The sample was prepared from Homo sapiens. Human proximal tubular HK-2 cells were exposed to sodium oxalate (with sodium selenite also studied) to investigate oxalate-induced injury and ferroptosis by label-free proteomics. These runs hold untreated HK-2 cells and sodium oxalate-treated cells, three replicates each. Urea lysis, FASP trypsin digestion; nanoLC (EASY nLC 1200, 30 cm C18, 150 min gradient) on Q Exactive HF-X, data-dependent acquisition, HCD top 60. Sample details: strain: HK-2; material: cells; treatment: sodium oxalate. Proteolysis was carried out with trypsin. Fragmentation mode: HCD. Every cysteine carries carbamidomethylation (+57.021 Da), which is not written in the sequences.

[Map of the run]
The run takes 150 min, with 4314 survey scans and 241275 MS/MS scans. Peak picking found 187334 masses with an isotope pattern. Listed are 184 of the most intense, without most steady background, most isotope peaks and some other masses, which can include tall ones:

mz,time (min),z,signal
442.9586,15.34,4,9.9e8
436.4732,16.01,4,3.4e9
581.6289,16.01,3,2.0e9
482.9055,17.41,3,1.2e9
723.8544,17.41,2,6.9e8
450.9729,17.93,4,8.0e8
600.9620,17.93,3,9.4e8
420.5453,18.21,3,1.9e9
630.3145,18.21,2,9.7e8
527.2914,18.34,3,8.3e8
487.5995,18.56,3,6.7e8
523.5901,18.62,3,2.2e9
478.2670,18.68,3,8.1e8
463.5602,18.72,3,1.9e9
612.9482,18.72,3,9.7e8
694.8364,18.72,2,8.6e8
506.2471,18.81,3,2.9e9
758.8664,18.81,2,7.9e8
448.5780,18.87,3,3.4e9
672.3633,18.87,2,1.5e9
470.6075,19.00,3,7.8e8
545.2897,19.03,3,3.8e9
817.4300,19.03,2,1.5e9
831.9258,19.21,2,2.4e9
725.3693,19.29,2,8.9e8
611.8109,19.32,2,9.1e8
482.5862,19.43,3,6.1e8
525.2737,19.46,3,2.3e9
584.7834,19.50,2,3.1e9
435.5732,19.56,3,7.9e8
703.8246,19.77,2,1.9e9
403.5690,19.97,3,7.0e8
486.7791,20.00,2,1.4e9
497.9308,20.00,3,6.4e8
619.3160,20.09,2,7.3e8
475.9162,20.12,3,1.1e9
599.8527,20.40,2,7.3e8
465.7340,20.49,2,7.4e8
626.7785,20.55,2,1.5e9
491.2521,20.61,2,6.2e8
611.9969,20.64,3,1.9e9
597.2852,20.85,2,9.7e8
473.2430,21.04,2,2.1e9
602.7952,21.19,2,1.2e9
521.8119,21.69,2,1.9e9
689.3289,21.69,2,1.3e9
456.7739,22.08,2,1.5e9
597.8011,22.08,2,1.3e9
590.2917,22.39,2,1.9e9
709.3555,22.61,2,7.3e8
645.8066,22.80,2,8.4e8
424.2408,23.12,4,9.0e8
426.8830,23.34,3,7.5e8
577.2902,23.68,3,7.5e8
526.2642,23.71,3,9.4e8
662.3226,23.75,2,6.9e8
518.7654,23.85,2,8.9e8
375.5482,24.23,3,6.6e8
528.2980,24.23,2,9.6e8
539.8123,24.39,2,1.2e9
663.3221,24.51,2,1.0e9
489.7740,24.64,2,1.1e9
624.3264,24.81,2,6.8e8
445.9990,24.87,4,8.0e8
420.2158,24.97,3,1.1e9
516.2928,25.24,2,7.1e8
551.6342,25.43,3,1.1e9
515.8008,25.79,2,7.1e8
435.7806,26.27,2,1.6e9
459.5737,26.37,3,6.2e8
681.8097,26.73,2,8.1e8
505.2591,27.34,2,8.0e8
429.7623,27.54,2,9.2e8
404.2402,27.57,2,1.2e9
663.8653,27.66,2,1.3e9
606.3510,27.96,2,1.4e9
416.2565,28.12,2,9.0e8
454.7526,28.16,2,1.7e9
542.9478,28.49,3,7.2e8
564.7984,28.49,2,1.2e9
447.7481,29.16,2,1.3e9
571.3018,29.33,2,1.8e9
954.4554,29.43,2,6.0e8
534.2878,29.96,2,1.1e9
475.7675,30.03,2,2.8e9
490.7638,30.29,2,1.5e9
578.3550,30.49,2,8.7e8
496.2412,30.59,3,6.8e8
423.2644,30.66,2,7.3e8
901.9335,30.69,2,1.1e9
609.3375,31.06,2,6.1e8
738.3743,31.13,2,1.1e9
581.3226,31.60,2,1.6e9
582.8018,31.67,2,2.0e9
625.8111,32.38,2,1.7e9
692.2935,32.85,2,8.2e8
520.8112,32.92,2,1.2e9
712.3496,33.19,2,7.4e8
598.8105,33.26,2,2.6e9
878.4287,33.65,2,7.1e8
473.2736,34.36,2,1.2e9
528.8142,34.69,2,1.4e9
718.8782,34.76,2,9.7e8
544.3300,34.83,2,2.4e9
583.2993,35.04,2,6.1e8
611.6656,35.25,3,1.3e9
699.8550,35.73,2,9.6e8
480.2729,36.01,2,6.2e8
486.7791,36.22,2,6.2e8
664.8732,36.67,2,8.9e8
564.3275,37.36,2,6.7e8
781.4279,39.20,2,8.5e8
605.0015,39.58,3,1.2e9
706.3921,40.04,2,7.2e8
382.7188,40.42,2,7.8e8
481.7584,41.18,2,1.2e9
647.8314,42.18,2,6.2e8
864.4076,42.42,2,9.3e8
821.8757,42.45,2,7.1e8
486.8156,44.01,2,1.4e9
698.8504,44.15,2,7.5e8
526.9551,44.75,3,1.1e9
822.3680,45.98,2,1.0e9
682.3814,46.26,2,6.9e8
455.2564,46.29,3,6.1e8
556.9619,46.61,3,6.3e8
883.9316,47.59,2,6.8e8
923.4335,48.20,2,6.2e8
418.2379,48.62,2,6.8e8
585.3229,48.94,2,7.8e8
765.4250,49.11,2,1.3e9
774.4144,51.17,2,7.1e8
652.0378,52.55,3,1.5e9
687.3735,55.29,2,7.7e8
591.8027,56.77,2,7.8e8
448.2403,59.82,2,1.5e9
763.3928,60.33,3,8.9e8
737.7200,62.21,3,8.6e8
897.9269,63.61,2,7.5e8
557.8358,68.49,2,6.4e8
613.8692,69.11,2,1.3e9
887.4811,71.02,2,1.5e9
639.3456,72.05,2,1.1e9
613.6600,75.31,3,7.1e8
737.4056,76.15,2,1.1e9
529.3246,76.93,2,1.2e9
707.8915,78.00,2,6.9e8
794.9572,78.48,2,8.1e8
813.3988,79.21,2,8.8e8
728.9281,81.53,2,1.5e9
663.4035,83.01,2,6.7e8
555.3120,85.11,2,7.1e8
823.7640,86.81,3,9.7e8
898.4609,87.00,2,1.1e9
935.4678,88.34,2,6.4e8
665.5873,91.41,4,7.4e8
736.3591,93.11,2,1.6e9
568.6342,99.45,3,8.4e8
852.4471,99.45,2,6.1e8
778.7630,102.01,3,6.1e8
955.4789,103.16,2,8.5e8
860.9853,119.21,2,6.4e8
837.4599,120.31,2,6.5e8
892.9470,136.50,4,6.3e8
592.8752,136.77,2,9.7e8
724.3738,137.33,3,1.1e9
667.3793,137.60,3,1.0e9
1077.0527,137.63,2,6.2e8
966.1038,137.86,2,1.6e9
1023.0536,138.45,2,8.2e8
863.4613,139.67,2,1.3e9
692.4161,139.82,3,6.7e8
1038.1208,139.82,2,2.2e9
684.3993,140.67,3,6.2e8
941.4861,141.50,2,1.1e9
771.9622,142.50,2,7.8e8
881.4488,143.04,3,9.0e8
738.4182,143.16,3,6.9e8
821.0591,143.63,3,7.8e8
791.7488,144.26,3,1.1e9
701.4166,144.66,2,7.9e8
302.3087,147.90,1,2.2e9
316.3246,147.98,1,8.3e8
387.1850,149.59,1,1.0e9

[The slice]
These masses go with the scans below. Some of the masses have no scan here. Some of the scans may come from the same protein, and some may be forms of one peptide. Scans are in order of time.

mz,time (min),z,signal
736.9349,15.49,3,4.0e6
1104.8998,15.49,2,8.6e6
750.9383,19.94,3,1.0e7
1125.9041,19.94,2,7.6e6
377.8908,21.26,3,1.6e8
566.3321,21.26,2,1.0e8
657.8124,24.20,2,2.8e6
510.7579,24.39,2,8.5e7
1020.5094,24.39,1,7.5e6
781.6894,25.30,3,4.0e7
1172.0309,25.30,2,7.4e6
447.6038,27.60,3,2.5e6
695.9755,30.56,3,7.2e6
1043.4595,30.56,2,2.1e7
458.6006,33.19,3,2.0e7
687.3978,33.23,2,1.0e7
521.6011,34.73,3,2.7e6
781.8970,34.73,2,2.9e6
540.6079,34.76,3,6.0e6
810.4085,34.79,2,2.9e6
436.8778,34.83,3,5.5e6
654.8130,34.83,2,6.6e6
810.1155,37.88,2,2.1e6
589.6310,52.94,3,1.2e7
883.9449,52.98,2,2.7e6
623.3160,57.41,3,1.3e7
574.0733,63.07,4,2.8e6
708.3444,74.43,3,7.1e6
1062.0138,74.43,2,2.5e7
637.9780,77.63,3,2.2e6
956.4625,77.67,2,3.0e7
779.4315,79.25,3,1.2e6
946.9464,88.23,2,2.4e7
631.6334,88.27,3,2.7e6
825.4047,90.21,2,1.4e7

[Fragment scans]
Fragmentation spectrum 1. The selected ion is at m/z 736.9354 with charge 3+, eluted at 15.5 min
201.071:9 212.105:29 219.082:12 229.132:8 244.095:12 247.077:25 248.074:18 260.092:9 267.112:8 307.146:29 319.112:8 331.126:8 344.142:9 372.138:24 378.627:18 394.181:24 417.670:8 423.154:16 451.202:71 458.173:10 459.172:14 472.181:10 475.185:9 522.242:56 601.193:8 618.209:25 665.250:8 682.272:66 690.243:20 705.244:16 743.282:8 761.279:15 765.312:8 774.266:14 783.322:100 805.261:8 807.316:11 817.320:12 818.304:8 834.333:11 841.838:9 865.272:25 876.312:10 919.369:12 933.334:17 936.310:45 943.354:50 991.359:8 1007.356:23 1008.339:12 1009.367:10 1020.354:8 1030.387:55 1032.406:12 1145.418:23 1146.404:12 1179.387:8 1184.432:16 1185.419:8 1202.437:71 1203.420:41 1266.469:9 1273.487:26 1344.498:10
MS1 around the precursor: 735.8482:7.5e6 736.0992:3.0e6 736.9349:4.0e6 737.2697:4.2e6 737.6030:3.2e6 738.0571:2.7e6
Peaks accounted for:
y2 307.146
y3 394.181
y4 451.202
y5 522.242
y6 682.272
y7 783.322
y8 943.354
y8^2 472.181
y9 1030.387
y10 1145.418
y11 1202.437
y12 1273.487
y13 1344.498
y16^2 876.312
y17^2 933.334
b2 247.077
b4 458.173
b5 618.209
b6 705.244
b7 865.272
b8 936.310
b9 1007.356
b11 1179.387
y6-NH3 665.250
y7-H2O 765.312
y11-H2O 1184.432
y11-NH3 1185.419
a2 219.082
int. PN 212.105
int. AGD 244.095
int. CS 248.074
int. GDS 260.092
int. SCA 319.112
int. AGDS 331.126
int. PNC 372.138
int. PNCS 459.172
int. PNCSCA 690.243
Best candidate: MDPNCSCAAGDSCTCAGSCK
Confidence: firm

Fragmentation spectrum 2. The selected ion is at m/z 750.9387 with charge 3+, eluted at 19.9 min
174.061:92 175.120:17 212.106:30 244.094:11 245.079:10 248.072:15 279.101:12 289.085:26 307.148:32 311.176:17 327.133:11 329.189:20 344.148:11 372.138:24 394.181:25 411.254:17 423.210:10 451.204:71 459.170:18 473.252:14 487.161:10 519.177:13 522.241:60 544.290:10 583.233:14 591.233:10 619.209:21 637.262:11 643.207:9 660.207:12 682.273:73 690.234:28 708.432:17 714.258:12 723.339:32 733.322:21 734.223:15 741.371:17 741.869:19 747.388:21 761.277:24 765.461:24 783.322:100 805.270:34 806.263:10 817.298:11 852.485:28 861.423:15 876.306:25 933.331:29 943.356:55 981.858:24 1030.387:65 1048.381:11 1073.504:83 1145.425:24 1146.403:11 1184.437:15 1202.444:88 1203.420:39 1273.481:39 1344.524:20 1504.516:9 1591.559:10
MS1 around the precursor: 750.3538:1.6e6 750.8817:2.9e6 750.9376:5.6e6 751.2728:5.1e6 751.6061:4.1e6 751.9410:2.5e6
Against scan 1, the neutral mass is about 42.01 Da heavier. The peaks in common include that scan's y8, y9, y10, y11, y12, y13, y16^2 and y17^2. Moved by the same mass: scan 1's b2 to 289.085.
Peaks accounted for:
y2 307.148
y3 394.181
y4 451.204
y5 522.241
y6 682.273
y7 783.322
y8 943.356
y9 1030.387
y10 1145.425
y11 1202.444
y12 1273.481
y13 1344.524
y15 1591.559
y16^2 876.306
y17^2 933.331
y18^2 981.858
b1 174.061
b2 289.085
y11-H2O 1184.437
int. PN 212.106
int. AGD 244.094
int. CS 248.072
int. DPN 327.133
int. PNC 372.138
int. PNCS 459.170
Best candidate: (ac)-MDPNCSCAAGDSCTCAGSCK
Confidence: firm

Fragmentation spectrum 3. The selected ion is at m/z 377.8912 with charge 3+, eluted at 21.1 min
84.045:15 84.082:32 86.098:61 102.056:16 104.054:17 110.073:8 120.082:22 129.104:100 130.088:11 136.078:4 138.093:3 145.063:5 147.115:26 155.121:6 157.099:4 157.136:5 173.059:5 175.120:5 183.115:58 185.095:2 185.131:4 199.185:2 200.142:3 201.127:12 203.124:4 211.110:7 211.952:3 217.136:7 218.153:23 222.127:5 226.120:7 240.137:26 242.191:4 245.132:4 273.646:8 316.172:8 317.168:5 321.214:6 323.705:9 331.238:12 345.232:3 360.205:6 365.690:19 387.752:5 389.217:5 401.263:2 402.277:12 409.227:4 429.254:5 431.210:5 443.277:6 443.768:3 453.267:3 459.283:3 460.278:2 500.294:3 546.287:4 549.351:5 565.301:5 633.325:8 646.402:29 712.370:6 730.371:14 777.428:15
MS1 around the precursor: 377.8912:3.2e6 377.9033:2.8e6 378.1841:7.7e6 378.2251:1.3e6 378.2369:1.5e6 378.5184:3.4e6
Peaks accounted for:
y1 147.115
y2 218.153
y3 331.238
y4 402.277
y5 549.351
y6 646.402
y6^2 323.705
y7^2 387.752
y1-H2O 129.104
y1-NH3 130.088
y2-H2O 200.142
b2-H2O 211.110
b5-H2O 565.301
b6-H2O 712.370
a1 102.056
a2 201.127
int. PFA 316.172
int. PFAI 429.254
int. PFAIA 500.294
immonium E-H2O 84.045
immonium K-NH3 84.082
immonium L/I 86.098
immonium F 120.082
Best candidate: EVEKPFAIAK
Confidence: firm

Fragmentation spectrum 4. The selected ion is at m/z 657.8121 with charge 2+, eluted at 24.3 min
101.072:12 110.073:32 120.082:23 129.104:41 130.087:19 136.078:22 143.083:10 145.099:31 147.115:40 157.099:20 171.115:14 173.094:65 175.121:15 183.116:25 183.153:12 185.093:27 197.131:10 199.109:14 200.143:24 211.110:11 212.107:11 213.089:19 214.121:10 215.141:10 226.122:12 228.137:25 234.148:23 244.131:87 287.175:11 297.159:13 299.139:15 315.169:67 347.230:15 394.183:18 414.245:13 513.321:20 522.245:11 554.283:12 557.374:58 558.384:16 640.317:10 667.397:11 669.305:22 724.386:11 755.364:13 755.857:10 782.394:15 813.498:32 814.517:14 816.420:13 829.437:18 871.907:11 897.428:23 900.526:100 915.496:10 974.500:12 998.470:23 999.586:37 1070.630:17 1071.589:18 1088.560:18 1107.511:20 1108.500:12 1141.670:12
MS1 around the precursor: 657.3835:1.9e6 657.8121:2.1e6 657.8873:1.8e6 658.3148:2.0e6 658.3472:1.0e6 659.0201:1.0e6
Peaks accounted for:
y1 147.115
y2 234.148
y3 394.183
y4 522.245
y5 669.305
y6 782.394
y7 897.428
y8 998.470
y1-H2O 129.104
y1-NH3 130.087
b4-H2O 299.139
immonium Q 101.072
immonium F 120.082
Best candidate: GGTTTDLFQCSK
Confidence: firm

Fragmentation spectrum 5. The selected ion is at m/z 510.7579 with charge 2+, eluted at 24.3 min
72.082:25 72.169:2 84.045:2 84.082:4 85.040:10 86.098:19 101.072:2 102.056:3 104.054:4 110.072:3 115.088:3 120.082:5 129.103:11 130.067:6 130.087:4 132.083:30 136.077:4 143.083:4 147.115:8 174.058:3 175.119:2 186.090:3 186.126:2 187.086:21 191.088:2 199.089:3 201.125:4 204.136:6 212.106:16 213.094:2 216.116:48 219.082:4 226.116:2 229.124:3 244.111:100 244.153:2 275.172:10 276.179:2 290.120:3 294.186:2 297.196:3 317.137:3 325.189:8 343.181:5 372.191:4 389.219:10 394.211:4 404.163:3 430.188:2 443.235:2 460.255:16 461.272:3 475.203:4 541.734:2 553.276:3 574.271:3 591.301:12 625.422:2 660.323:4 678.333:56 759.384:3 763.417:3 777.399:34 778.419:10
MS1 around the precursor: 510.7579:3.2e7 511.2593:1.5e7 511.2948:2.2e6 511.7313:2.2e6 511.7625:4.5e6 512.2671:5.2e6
Peaks accounted for:
y1 147.115
y2 204.136
y3 275.172
y4 389.219
y5 460.255
y6 591.301
y7 678.333
y8 777.399
b2 244.111
b3 343.181
y1-H2O 129.103
y1-NH3 130.087
y2-H2O 186.126
y4-NH3 372.191
y5-NH3 443.235
y6-NH3 574.271
y7-H2O 660.323
y8-H2O 759.384
a2 216.116
int. AN 186.090
int. SM-CO 191.088
int. SM 219.082
int. SMA 290.120
int. SMAN 404.163
immonium V 72.082
immonium K-NH3 84.082
immonium M 104.054
Best candidate: GWVSMANAGK
Confidence: firm

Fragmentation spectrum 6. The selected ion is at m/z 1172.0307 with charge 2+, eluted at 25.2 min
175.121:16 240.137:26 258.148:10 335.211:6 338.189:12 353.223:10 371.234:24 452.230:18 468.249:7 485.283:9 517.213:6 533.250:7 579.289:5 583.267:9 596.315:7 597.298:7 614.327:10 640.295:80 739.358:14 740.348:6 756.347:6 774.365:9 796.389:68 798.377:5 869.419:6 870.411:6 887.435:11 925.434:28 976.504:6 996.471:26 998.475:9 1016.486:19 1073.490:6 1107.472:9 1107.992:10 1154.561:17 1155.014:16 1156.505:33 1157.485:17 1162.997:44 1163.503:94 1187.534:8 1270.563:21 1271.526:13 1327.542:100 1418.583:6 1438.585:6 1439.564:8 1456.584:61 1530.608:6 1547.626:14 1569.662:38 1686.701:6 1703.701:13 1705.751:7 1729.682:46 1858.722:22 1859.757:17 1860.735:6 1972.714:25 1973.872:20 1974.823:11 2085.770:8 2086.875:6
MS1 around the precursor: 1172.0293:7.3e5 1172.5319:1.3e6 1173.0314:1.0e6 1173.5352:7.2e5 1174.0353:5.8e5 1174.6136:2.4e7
Peaks accounted for:
y1 175.121
y2 338.189
y3 452.230
y4 583.267
y5 640.295
y6 739.358
y7 796.389
y8 925.434
y9 996.471
y10 1156.505
y12 1327.542
y13 1456.584
y14 1569.662
y15 1729.682
y16 1858.722
y19^2 1107.472
b2 258.148
b3 371.234
b7 887.435
b8 1016.486
b9 1073.490
b10 1187.534
b12 1418.583
b13 1547.626
y13-H2O 1438.585
y13-NH3 1439.564
b2-H2O 240.137
b3-H2O 353.223
b4-NH3 468.249
b5-H2O 596.315
b5-NH3 597.298
b6-H2O 756.347
b7-H2O 869.419
b7-NH3 870.411
b8-H2O 998.475
b13-NH3 1530.608
b15-NH3 1686.701
p-H2O^2 1162.997
p-NH3^2 1163.503
int. LNEC 517.213
Best candidate: EKLNECLEGNCAEGVGMNYR
Confidence: firm

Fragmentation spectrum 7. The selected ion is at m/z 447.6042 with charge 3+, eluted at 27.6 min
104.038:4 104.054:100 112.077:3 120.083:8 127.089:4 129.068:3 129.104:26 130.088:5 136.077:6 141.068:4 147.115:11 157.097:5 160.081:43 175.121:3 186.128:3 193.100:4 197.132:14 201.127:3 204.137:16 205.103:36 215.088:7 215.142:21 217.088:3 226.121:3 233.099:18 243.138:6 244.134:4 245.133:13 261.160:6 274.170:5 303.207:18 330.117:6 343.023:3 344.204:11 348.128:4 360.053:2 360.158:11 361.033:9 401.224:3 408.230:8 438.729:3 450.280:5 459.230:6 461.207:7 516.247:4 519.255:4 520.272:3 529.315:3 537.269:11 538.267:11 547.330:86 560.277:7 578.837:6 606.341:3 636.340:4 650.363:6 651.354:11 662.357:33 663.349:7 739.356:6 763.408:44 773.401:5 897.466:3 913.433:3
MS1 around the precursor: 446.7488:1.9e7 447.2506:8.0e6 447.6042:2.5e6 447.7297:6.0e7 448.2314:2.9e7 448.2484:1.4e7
Peaks accounted for: none made
Best candidate: no reliable match

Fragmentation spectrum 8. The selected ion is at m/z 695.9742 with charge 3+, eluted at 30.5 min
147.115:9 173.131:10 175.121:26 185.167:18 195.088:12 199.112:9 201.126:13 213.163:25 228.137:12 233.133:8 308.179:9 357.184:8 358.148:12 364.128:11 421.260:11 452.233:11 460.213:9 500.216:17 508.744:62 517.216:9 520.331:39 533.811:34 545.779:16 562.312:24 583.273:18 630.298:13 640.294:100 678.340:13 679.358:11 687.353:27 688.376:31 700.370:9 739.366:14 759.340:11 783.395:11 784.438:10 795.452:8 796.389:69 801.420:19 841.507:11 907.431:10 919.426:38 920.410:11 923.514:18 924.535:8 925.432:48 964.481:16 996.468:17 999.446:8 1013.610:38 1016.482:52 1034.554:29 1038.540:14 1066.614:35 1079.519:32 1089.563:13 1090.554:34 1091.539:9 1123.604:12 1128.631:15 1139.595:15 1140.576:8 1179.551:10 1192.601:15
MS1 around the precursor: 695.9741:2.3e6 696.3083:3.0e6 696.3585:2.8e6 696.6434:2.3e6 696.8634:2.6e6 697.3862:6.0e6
Against scan 6, this peptide measures about 257.15 Da lighter. The peaks in common include that scan's y1, y3, y4, y5, y6, y7, y8 and y9. Shifted by that mass: that scan's b7 to 630.298 (b5 here), b8 to 759.340 (b6 here).
Peaks accounted for:
y1 175.121
y3 452.233
y4 583.273
y5 640.294
y6 739.366
y7 796.389
y8 925.432
y9 996.468
b2 228.137
b3 357.184
b4 517.216
b5 630.298
b6 759.340
y8-H2O 907.431
Best candidate: LNECLEGNCAEGVGMNYR
Confidence: firm
Probable second peptide in the scan: HGLLVPNNTTDQELQHIR (3+, m/z 695.71): b2 195.088, b4 421.260, b5 520.331, y6 795.452, y7 923.514, y8 1038.540, y9 1139.595

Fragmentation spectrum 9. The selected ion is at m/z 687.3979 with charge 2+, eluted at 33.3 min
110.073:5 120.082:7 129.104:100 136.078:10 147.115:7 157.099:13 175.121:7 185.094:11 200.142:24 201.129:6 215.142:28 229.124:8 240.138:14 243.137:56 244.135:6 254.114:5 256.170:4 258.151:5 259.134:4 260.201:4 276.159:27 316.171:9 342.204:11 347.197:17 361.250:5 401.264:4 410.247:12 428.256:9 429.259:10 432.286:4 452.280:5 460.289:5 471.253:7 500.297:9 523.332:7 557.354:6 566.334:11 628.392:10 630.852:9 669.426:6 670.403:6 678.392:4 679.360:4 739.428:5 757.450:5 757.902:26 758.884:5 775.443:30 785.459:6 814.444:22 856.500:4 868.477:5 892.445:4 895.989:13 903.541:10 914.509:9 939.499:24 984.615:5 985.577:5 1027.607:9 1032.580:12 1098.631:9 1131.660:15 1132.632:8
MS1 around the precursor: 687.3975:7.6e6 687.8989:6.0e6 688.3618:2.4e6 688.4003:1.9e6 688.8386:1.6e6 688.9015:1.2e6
Peaks accounted for:
y2 276.159
y3 347.197
y4 460.289
y6 678.392
y7 775.443
y8 903.541
y8^2 452.280
y9 1032.580
y10 1131.660
y10^2 566.334
y11^2 630.852
b2 243.137
b3 342.204
b4 471.253
b8 914.509
b9 1027.607
b10 1098.631
y2-H2O 258.151
y2-NH3 259.134
a2 215.142
int. AIA 256.170
int. PFA 316.171
int. PFAIA 500.297
int. PFAIAK 628.392
immonium F 120.082
Best candidate: IEVEKPFAIAKE
Confidence: firm

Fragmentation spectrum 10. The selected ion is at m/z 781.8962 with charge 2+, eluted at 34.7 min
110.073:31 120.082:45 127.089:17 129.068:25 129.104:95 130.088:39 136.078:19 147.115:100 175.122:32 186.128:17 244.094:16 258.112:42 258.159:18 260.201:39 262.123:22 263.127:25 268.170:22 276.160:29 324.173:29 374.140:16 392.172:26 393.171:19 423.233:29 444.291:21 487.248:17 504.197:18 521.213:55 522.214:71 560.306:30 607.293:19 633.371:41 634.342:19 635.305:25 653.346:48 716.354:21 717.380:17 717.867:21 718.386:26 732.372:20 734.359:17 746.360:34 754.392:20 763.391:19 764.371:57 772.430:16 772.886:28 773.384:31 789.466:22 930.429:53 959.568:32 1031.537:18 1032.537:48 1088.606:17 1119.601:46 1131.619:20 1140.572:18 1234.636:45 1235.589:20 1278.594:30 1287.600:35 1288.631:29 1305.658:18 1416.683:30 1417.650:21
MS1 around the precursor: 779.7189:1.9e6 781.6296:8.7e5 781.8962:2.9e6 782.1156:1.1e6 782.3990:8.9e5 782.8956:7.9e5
Peaks accounted for:
y1 147.115
y2 276.160
y3 423.233
y5 633.371
y6 789.466
y8 959.568
y9 1119.601
y9^2 560.306
y10 1234.636
y11 1305.658
y11^2 653.346
y12^2 717.867
y13^2 746.360
b2 129.068
b3 258.112
b9 930.429
b11 1140.572
b12 1287.600
b13 1416.683
y1-H2O 129.104
y1-NH3 130.088
y6-NH3 772.430
y11-NH3 1288.631
y12-NH3 1417.650
b12-H2O^2 635.305
p-H2O^2 772.886
p-NH3^2 773.384
int. CGLR 487.248
immonium F 120.082
Best candidate: AGEADCGLRPLFEK
Confidence: firm

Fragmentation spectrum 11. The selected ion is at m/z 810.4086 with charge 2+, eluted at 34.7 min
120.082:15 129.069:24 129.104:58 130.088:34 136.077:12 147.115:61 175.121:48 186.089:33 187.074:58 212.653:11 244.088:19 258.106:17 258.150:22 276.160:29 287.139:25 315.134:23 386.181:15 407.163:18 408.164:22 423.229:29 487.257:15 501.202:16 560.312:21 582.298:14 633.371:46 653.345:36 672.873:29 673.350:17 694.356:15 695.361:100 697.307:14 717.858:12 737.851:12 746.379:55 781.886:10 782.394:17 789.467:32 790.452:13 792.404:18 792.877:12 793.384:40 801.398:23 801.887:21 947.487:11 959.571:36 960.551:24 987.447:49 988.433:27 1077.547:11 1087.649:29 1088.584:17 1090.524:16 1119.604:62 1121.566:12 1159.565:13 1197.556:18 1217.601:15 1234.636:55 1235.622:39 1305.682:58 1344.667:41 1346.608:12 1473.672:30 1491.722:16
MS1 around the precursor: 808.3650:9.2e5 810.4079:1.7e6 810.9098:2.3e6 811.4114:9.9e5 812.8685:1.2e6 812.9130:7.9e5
Relative to scan 10, the neutral mass is about 57.02 Da heavier. The peaks in common include scan 10's y6, y8, y9, y9^2, y10, y11, y11^2 and y12^2. Moved by the same mass: scan 10's b2 to 186.089 (b3 here), b3 to 315.134 (b4 here), b9 to 987.447 (b10 here).
Peaks accounted for:
y1 147.115
y2 276.160
y3 423.229
y5 633.371
y6 789.467
y8 959.571
y9 1119.604
y9^2 560.312
y10 1234.636
y11 1305.682
y11^2 653.345
y12^2 717.858
y13 1491.722
y13^2 746.379
y14^2 781.886
b2 129.069
b3 186.089
b4 315.134
b6 501.202
b10 987.447
b12 1197.556
b13 1344.667
b14 1473.672
y1-H2O 129.104
y1-NH3 130.088
y2-H2O 258.150
y10-NH3 1217.601
y13-NH3^2 737.851
a4 287.139
p-H2O^2 801.398
p-NH3^2 801.887
int. GE 187.074
int. PLFE 487.257
immonium F 120.082
y14^2 iso1 782.394
Best candidate: GAGEADCGLRPLFEK
Confidence: firm

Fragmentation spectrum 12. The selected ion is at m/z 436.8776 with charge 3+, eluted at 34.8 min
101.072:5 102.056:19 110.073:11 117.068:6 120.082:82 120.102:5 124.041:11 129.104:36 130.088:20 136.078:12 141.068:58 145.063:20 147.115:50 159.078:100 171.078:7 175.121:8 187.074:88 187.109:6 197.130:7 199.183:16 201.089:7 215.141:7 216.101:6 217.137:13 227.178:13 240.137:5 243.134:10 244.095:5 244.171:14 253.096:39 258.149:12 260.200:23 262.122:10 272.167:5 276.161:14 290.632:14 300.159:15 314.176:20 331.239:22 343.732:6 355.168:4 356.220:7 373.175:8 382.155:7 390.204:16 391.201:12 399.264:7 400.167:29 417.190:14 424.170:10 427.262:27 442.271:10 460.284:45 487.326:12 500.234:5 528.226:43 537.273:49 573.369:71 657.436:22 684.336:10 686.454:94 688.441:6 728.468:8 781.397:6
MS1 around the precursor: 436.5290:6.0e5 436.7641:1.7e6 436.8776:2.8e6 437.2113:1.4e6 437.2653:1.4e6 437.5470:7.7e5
Peaks accounted for:
y1 147.115
y2 276.161
y3 390.204
y4 537.273
y5 684.336
y6 781.397
y6^2 391.201
b2 253.096
b3 400.167
b4 528.226
y1-H2O 129.104
y1-NH3 130.088
y2-H2O 258.149
y3-NH3 373.175
b3-H2O 382.155
a4 500.234
immonium Q 101.072
immonium E 102.056
immonium H 110.073
immonium F 120.082
Best candidate: DHFQPFFNEK
Confidence: firm

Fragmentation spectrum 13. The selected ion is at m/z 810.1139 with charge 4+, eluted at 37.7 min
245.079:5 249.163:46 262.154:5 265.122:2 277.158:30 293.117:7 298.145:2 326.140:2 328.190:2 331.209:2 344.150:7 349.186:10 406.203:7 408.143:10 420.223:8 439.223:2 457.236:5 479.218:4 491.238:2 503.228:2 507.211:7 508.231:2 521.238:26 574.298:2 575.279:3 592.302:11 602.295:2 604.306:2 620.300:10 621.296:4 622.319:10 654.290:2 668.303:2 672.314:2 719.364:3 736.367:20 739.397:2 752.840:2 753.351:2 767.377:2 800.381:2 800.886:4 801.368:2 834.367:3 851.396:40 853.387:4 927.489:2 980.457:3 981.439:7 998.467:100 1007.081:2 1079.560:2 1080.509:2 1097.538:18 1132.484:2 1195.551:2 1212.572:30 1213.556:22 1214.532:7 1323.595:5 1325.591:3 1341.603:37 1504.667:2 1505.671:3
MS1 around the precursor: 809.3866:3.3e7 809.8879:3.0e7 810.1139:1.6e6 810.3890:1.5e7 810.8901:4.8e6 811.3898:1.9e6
Peaks accounted for: none made
Best candidate: not identified

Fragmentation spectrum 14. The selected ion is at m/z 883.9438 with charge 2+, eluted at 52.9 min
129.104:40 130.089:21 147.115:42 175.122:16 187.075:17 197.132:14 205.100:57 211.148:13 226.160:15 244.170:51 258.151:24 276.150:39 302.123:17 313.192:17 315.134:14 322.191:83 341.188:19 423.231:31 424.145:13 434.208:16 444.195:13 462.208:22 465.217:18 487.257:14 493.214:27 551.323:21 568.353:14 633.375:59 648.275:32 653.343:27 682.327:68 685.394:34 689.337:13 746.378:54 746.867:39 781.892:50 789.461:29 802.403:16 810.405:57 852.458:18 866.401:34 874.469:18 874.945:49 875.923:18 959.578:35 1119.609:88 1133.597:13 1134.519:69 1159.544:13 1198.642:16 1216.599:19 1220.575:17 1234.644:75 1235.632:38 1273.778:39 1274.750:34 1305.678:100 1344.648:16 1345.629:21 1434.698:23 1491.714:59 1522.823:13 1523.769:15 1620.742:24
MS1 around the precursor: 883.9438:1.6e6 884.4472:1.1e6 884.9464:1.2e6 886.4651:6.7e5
Against scan 11, this peptide measures about 147.07 Da heavier. The peaks in common include that scan's y6, y8, y9, y10, y11, y11^2, y13^2 and y14^2. Shifted by that mass: that scan's b4 to 462.208 (b5 here), b6 to 648.275 (b7 here), b10 to 1134.519 (b11 here), b12 to 1344.648 (b13 here), b13 to 1491.714 (b14 here).
Peaks accounted for:
y1 147.115
y2 276.150
y3 423.231
y5 633.375
y6 789.461
y8 959.578
y9 1119.609
y10 1234.644
y11 1305.678
y11^2 653.343
y12 1434.698
y13^2 746.378
y14^2 781.892
y15^2 810.405
b2 205.100
b5 462.208
b7 648.275
b11 1134.519
b13 1344.648
b14 1491.714
b15 1620.742
y1-H2O 129.104
y1-NH3 130.089
y2-H2O 258.151
y10-H2O 1216.599
b5-H2O 444.195
a5 434.208
p-H2O^2 874.945
int. GE 187.075
int. PL 211.148
int. GAGE 315.134
int. PLFE 487.257
Best candidate: FGAGEADCGLRPLFEK
Confidence: firm

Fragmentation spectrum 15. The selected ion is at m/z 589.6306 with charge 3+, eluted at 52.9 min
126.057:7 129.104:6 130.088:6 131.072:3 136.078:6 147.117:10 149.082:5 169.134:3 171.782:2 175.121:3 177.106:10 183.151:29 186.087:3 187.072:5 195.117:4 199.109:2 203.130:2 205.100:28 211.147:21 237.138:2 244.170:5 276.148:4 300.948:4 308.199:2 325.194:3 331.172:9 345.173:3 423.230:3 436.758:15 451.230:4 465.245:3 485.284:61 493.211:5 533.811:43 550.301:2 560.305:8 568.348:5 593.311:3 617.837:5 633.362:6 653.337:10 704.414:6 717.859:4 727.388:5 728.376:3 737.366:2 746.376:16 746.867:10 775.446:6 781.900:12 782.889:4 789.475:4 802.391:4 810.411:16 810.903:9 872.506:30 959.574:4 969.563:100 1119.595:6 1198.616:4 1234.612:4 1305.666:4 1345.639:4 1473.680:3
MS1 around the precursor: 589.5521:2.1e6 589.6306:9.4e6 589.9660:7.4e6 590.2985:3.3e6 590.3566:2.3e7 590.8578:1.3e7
The same neutral mass as scan 14, at another charge and at about the same time. Recurring here: that scan's y6, y8, y9, y11, y11^2, y13^2, y14^2 and y15^2.
Peaks accounted for:
y3 423.230
y5 633.362
y6 789.475
y8 959.574
y9 1119.595
y9^2 560.305
y10 1234.612
y11 1305.666
y11^2 653.337
y12^2 717.859
y13^2 746.376
y14^2 781.900
y15^2 810.411
b2 205.100
y1-H2O 129.104
y1-NH3 130.088
y13-H2O^2 737.366
b14-H2O 1473.680
a2 177.106
int. GAG 186.087
Best candidate: FGAGEADCGLRPLFEK
Confidence: firm

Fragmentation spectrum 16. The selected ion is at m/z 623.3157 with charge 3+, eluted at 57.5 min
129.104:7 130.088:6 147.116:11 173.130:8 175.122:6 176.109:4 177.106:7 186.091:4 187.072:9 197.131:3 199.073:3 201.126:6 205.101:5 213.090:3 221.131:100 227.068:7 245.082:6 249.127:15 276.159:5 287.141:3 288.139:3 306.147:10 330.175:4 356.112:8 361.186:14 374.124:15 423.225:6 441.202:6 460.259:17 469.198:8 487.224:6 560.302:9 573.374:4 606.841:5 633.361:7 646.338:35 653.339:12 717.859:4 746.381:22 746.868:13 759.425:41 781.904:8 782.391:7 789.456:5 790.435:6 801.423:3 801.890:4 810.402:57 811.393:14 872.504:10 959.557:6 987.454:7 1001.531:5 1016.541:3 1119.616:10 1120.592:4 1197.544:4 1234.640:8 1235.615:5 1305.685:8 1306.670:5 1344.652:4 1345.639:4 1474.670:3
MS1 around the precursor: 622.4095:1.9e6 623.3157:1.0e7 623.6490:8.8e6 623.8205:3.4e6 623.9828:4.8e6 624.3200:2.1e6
Against scan 14, the neutral mass is about 101.05 Da heavier. The peaks in common include scan 14's y8, y9, y10, y11, y11^2, y13^2, y14^2 and y15^2. Moved by the same mass: that scan's b2 to 306.147 (b3 here).
Peaks accounted for:
y1 147.116
y2 276.159
y3 423.225
y5 633.361
y6 789.456
y8 959.557
y9 1119.616
y9^2 560.302
y10 1234.640
y11 1305.685
y11^2 653.339
y12^2 717.859
y13^2 746.381
y14^2 781.904
y15^2 810.402
b2 249.127
b3 306.147
y1-H2O 129.104
y1-NH3 130.088
y15-NH3^2 801.890
b3-H2O 288.139
a2 221.131
int. FG-CO 177.106
int. GAG 186.091
int. GE 187.072
int. FG 205.101
Best candidate: TFGAGEADCGLRPLFEK
Confidence: firm

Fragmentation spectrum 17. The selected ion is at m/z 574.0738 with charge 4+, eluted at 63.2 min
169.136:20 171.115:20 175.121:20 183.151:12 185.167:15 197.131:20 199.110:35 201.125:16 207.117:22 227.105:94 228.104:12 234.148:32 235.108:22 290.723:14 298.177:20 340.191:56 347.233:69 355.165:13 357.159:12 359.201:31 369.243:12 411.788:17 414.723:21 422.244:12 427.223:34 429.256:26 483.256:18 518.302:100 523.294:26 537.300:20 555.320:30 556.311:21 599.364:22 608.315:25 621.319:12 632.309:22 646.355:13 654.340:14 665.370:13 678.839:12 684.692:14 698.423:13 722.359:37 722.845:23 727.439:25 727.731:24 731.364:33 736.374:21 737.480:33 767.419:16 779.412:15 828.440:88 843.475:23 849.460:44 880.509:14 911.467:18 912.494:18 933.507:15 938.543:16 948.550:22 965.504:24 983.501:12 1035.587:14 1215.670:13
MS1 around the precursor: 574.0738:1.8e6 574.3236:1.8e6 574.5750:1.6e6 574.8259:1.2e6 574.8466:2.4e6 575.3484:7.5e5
Peaks accounted for:
y3 359.201
y5 632.309
y6 731.364
y7 828.440
y7^2 414.723
y8 965.504
y8^2 483.256
y10^2 621.319
y11^2 678.839
y12^2 722.359
y17^3 684.692
b6 737.480
b6^2 369.243
b10 1215.670
b9-NH3 1035.587
b9-NH3^2 518.302
int. PIE 340.191
Best candidate: LKRPIELSDYIHPVCLPDK
Confidence: firm

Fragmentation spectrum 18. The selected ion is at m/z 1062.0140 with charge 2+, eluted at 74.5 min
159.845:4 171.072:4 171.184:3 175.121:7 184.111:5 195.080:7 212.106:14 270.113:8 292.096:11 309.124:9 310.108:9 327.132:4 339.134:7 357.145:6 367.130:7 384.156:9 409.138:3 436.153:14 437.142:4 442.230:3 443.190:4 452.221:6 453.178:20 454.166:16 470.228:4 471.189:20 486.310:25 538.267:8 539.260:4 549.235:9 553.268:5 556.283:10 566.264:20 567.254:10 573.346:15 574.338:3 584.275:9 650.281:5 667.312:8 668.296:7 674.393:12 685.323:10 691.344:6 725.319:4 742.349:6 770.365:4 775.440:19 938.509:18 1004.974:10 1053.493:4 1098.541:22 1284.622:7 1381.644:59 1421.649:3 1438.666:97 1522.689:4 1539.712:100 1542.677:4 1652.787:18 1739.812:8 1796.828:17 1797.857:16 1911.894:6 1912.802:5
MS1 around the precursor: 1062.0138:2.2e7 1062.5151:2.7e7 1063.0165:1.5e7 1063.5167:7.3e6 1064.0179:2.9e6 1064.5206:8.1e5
Peaks accounted for:
y1 175.121
y4 486.310
y5 573.346
y6 674.393
y7 775.440
y8 938.509
y9 1098.541
y10 1284.622
y11 1381.644
y11^2 691.344
y12 1438.666
y13 1539.712
y13^2 770.365
y14 1652.787
y15 1739.812
y17 1911.894
y18^2 1004.974
b2 212.106
b3 327.132
b4 384.156
b5 471.189
b6 584.275
b7 685.323
b8 742.349
y12-NH3 1421.649
y13-NH3 1522.689
b2-NH3 195.080
b3-H2O 309.124
b3-NH3 310.108
b4-NH3 367.130
b5-H2O 453.178
b5-NH3 454.166
b6-H2O 566.264
b6-NH3 567.254
b7-H2O 667.312
b7-NH3 668.296
b8-NH3 725.319
a2 184.111
a5 443.190
a6 556.283
p-NH3^2 1053.493
int. PDG 270.113
int. PDGS 357.145
int. PDGSI 470.228
Best candidate: NPDGSITGPWCYTTSPTLR
Confidence: firm

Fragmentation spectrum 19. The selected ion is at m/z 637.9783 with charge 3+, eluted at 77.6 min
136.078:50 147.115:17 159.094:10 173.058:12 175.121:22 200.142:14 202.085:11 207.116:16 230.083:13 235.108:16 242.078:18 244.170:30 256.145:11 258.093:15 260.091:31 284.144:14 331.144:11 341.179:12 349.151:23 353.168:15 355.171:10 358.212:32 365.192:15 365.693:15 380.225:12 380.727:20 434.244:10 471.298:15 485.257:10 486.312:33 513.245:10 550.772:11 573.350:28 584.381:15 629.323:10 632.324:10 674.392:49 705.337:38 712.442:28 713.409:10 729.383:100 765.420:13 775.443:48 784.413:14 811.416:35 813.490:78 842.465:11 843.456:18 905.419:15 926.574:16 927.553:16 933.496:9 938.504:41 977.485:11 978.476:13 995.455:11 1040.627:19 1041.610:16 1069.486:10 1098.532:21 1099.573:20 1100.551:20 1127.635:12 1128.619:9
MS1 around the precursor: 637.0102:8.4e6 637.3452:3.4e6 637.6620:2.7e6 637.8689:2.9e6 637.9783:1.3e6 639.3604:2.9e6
Relative to scan 18, the neutral mass is about 211.10 Da lighter. Recurring here: scan 18's y1, y4, y5, y6, y7, y8 and y9. Moved by the same mass: scan 18's b4 to 173.058 (b2 here), b5 to 260.091 (b3 here).
Peaks accounted for:
y1 175.121
y4 486.312
y5 573.350
y6 674.392
y7 775.443
y8 938.504
y9 1098.532
b2 173.058
b3 260.091
b3-H2O 242.078
b4-H2O 355.171
immonium Y 136.078
immonium W 159.094
Best candidate: DGSITGPWCYTTSPTLR
Confidence: firm

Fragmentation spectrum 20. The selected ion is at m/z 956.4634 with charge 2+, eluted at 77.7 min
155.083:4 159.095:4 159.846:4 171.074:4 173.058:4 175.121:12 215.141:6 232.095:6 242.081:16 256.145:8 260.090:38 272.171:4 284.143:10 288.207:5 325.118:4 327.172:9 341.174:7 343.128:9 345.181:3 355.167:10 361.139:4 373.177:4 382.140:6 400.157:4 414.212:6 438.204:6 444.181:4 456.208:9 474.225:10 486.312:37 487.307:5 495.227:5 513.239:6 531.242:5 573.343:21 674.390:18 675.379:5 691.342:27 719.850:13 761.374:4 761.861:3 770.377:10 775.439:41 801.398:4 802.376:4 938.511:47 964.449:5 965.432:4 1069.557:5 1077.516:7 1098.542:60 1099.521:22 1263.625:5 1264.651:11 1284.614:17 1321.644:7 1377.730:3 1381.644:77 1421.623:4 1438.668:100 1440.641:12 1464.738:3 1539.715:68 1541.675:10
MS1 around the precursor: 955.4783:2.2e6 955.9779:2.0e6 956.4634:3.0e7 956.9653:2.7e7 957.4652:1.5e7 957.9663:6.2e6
Same neutral mass as scan 19, in a different charge state and at about the same time. Shared peaks include scan 19's b3, y1, y4, y5, y6, y7, y8 and y9.
Peaks accounted for:
y1 175.121
y2 288.207
y4 486.312
y5 573.343
y6 674.390
y7 775.439
y8 938.511
y9 1098.542
y10 1284.614
y11^2 691.342
y12^2 719.850
y13^2 770.377
b2 173.058
b3 260.090
b4 373.177
b5 474.225
b6 531.242
y13-H2O^2 761.374
y13-NH3^2 761.861
b3-H2O 242.081
b4-H2O 355.167
b5-H2O 456.208
b6-H2O 513.239
a3 232.095
a4 345.181
int. GP 155.083
int. IT 215.141
int. PW 284.143
immonium W 159.095
Best candidate: DGSITGPWCYTTSPTLR
Confidence: firm

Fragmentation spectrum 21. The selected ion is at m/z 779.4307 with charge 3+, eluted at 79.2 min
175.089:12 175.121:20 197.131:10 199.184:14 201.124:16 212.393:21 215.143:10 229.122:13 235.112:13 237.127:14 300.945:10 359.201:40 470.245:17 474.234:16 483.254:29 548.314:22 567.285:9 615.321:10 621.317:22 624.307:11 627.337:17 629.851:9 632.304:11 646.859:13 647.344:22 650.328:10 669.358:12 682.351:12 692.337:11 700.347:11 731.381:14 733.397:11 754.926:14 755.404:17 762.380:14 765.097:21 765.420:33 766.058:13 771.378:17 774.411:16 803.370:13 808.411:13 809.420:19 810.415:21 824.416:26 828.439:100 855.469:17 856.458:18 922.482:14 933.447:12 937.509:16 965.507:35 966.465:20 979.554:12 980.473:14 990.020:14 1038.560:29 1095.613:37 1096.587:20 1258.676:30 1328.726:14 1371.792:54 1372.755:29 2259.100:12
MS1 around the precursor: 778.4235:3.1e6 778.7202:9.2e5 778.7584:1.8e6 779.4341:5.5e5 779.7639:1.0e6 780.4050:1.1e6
Peaks accounted for:
y3 359.201
y5 632.304
y6 731.381
y7 828.439
y8 965.507
y8^2 483.254
y10^2 621.317
b9 1095.613
b9^2 548.314
b10 1258.676
b10^2 629.851
b11 1371.792
b12^2 754.926
y7-H2O 810.415
y8-H2O^2 474.234
int. PVCL 470.245
Best candidate: LK(carb)RPIELSDYIHPVCLPDK
Confidence: speculative
Could also be: (carb)-LKRPIELSDYIHPVCLPDK (speculative)
Too few site-determining ions to place the modification firmly.

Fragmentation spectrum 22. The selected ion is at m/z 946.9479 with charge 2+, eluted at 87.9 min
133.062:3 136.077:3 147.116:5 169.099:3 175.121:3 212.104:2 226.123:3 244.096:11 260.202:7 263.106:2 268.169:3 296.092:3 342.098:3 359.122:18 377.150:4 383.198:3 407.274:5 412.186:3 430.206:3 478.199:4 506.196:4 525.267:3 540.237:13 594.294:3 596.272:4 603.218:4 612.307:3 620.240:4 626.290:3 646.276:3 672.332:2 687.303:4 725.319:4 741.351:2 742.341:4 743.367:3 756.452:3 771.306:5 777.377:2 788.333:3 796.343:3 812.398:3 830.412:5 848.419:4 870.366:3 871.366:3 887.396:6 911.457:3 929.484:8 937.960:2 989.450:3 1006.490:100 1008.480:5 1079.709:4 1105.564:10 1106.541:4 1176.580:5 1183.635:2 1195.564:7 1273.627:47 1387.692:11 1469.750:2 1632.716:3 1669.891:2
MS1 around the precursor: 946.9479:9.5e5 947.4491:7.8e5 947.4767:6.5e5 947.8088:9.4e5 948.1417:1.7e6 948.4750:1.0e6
Peaks accounted for:
y1 175.121
y4 596.272
y5 725.319
y6 796.343
y8 1006.490
y9 1105.564
y10 1176.580
y11 1273.627
y12 1387.692
b2 244.096
b3 359.122
b4 506.196
b5 620.240
b7 788.333
b8 887.396
y8-NH3 989.450
b3-NH3 342.098
b5-NH3 603.218
b7-NH3 771.306
b8-NH3 870.366
a4 478.199
int. PA 169.099
int. NP 212.104
int. DF 263.106
int. PAV 268.169
int. DFN 377.150
b8-NH3 iso1 871.366
Best candidate: DQDFNPAVPLAENFCR
Confidence: firm

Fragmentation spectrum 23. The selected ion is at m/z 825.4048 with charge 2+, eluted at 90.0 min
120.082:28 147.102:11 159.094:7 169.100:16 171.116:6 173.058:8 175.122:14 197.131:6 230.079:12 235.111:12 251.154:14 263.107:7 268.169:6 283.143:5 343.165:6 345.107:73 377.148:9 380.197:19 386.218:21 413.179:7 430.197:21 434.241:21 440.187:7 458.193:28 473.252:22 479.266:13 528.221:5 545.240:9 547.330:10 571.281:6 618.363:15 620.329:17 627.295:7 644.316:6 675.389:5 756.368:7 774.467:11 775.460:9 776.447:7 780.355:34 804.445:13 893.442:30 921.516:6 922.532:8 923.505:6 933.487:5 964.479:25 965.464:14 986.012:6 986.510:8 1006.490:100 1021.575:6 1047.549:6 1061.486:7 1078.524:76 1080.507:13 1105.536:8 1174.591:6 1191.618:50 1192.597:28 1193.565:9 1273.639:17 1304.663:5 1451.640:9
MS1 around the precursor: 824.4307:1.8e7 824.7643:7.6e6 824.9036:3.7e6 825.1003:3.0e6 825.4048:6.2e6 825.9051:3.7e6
Relative to scan 22, this peptide measures about 243.09 Da lighter. The peaks in common include that scan's y1, y8 and y11. Shifted by that mass: that scan's b4 to 263.107 (b2 here), b5 to 377.148 (b3 here), b7 to 545.240 (b5 here), b8 to 644.316 (b6 here).
Peaks accounted for:
y1 175.122
y8 1006.490
y9 1105.536
y11 1273.639
b2 263.107
b3 377.148
b5 545.240
b6 644.316
b5-NH3 528.221
b6-NH3 627.295
a2 235.111
int. PAV 268.169
int. NPA 283.143
immonium F 120.082
Best candidate: DFNPAVPLAENFCR
Confidence: tentative

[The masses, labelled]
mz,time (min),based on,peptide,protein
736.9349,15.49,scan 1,MDPNCSCAAGDSCTCAGSCK,MT2A
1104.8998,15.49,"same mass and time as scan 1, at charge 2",MDPNCSCAAGDSCTCAGSCK,MT2A
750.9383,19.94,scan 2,(ac)-MDPNCSCAAGDSCTCAGSCK,MT2A
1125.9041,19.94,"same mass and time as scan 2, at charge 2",(ac)-MDPNCSCAAGDSCTCAGSCK,MT2A
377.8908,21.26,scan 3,EVEKPFAIAK,PPIB
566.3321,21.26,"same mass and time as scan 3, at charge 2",EVEKPFAIAK,PPIB
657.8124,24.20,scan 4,GGTTTDLFQCSK,TCEA3
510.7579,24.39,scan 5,GWVSMANAGK,PPIB
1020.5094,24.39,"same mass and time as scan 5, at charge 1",GWVSMANAGK,PPIB
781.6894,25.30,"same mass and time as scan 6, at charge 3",EKLNECLEGNCAEGVGMNYR,"F2 of Bos taurus, a contaminant"
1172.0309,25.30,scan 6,EKLNECLEGNCAEGVGMNYR,"F2 of Bos taurus, a contaminant"
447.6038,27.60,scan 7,not assigned,-
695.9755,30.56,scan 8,LNECLEGNCAEGVGMNYR,"F2 of Bos taurus, a contaminant"
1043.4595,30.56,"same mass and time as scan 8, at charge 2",LNECLEGNCAEGVGMNYR,"F2 of Bos taurus, a contaminant"
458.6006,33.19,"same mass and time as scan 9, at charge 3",IEVEKPFAIAKE,PPIB
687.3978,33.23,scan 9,IEVEKPFAIAKE,PPIB
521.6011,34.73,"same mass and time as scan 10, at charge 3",AGEADCGLRPLFEK,"F2 of Bos taurus, a contaminant"
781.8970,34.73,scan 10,AGEADCGLRPLFEK,"F2 of Bos taurus, a contaminant"
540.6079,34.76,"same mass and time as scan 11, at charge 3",GAGEADCGLRPLFEK,"F2 of Bos taurus, a contaminant"
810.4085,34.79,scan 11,GAGEADCGLRPLFEK,"F2 of Bos taurus, a contaminant"
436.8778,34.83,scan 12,DHFQPFFNEK,"F2 of Bos taurus, a contaminant"
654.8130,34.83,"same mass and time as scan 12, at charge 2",DHFQPFFNEK,"F2 of Bos taurus, a contaminant"
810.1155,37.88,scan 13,not assigned,-
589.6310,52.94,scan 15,FGAGEADCGLRPLFEK,"F2 of Bos taurus, a contaminant"
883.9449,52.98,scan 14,FGAGEADCGLRPLFEK,"F2 of Bos taurus, a contaminant"
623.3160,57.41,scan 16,TFGAGEADCGLRPLFEK,"F2 of Bos taurus, a contaminant"
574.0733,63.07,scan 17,LKRPIELSDYIHPVCLPDK,"F2 of Bos taurus, a contaminant"
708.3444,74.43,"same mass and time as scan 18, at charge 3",NPDGSITGPWCYTTSPTLR,"F2 of Bos taurus, a contaminant"
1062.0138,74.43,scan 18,NPDGSITGPWCYTTSPTLR,"F2 of Bos taurus, a contaminant"
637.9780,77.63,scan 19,DGSITGPWCYTTSPTLR,"F2 of Bos taurus, a contaminant"
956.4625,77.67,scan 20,DGSITGPWCYTTSPTLR,"F2 of Bos taurus, a contaminant"
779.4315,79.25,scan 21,LK(carb)RPIELSDYIHPVCLPDK (only a guess),"F2 of Bos taurus, a contaminant, if the peptide is right"
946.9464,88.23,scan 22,DQDFNPAVPLAENFCR,"F2 of Bos taurus, a contaminant"
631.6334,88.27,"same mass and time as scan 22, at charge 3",DQDFNPAVPLAENFCR,"F2 of Bos taurus, a contaminant"
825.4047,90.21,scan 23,DFNPAVPLAENFCR (uncertain),"F2 of Bos taurus, a contaminant, if the peptide is right"

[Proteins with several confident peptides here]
- Scans 3, 5 and 9: 3 peptides of Peptidyl-prolyl cis-trans isomerase B (PPIB, P23284). These scans cover residues 136-145 and 205-216 of its 216 residues.
- Scans 6, 8, 10, 11, 12, 14, 15, 16, 17, 18, 19, 20 and 22: 11 peptides of Prothrombin (F2, P00735, Bos taurus), a common contaminant. These scans cover residues 99-118, 160-178, 249-264, 321-347 and 471-489 of its 625 residues. Scans 21 and 23 may belong here too.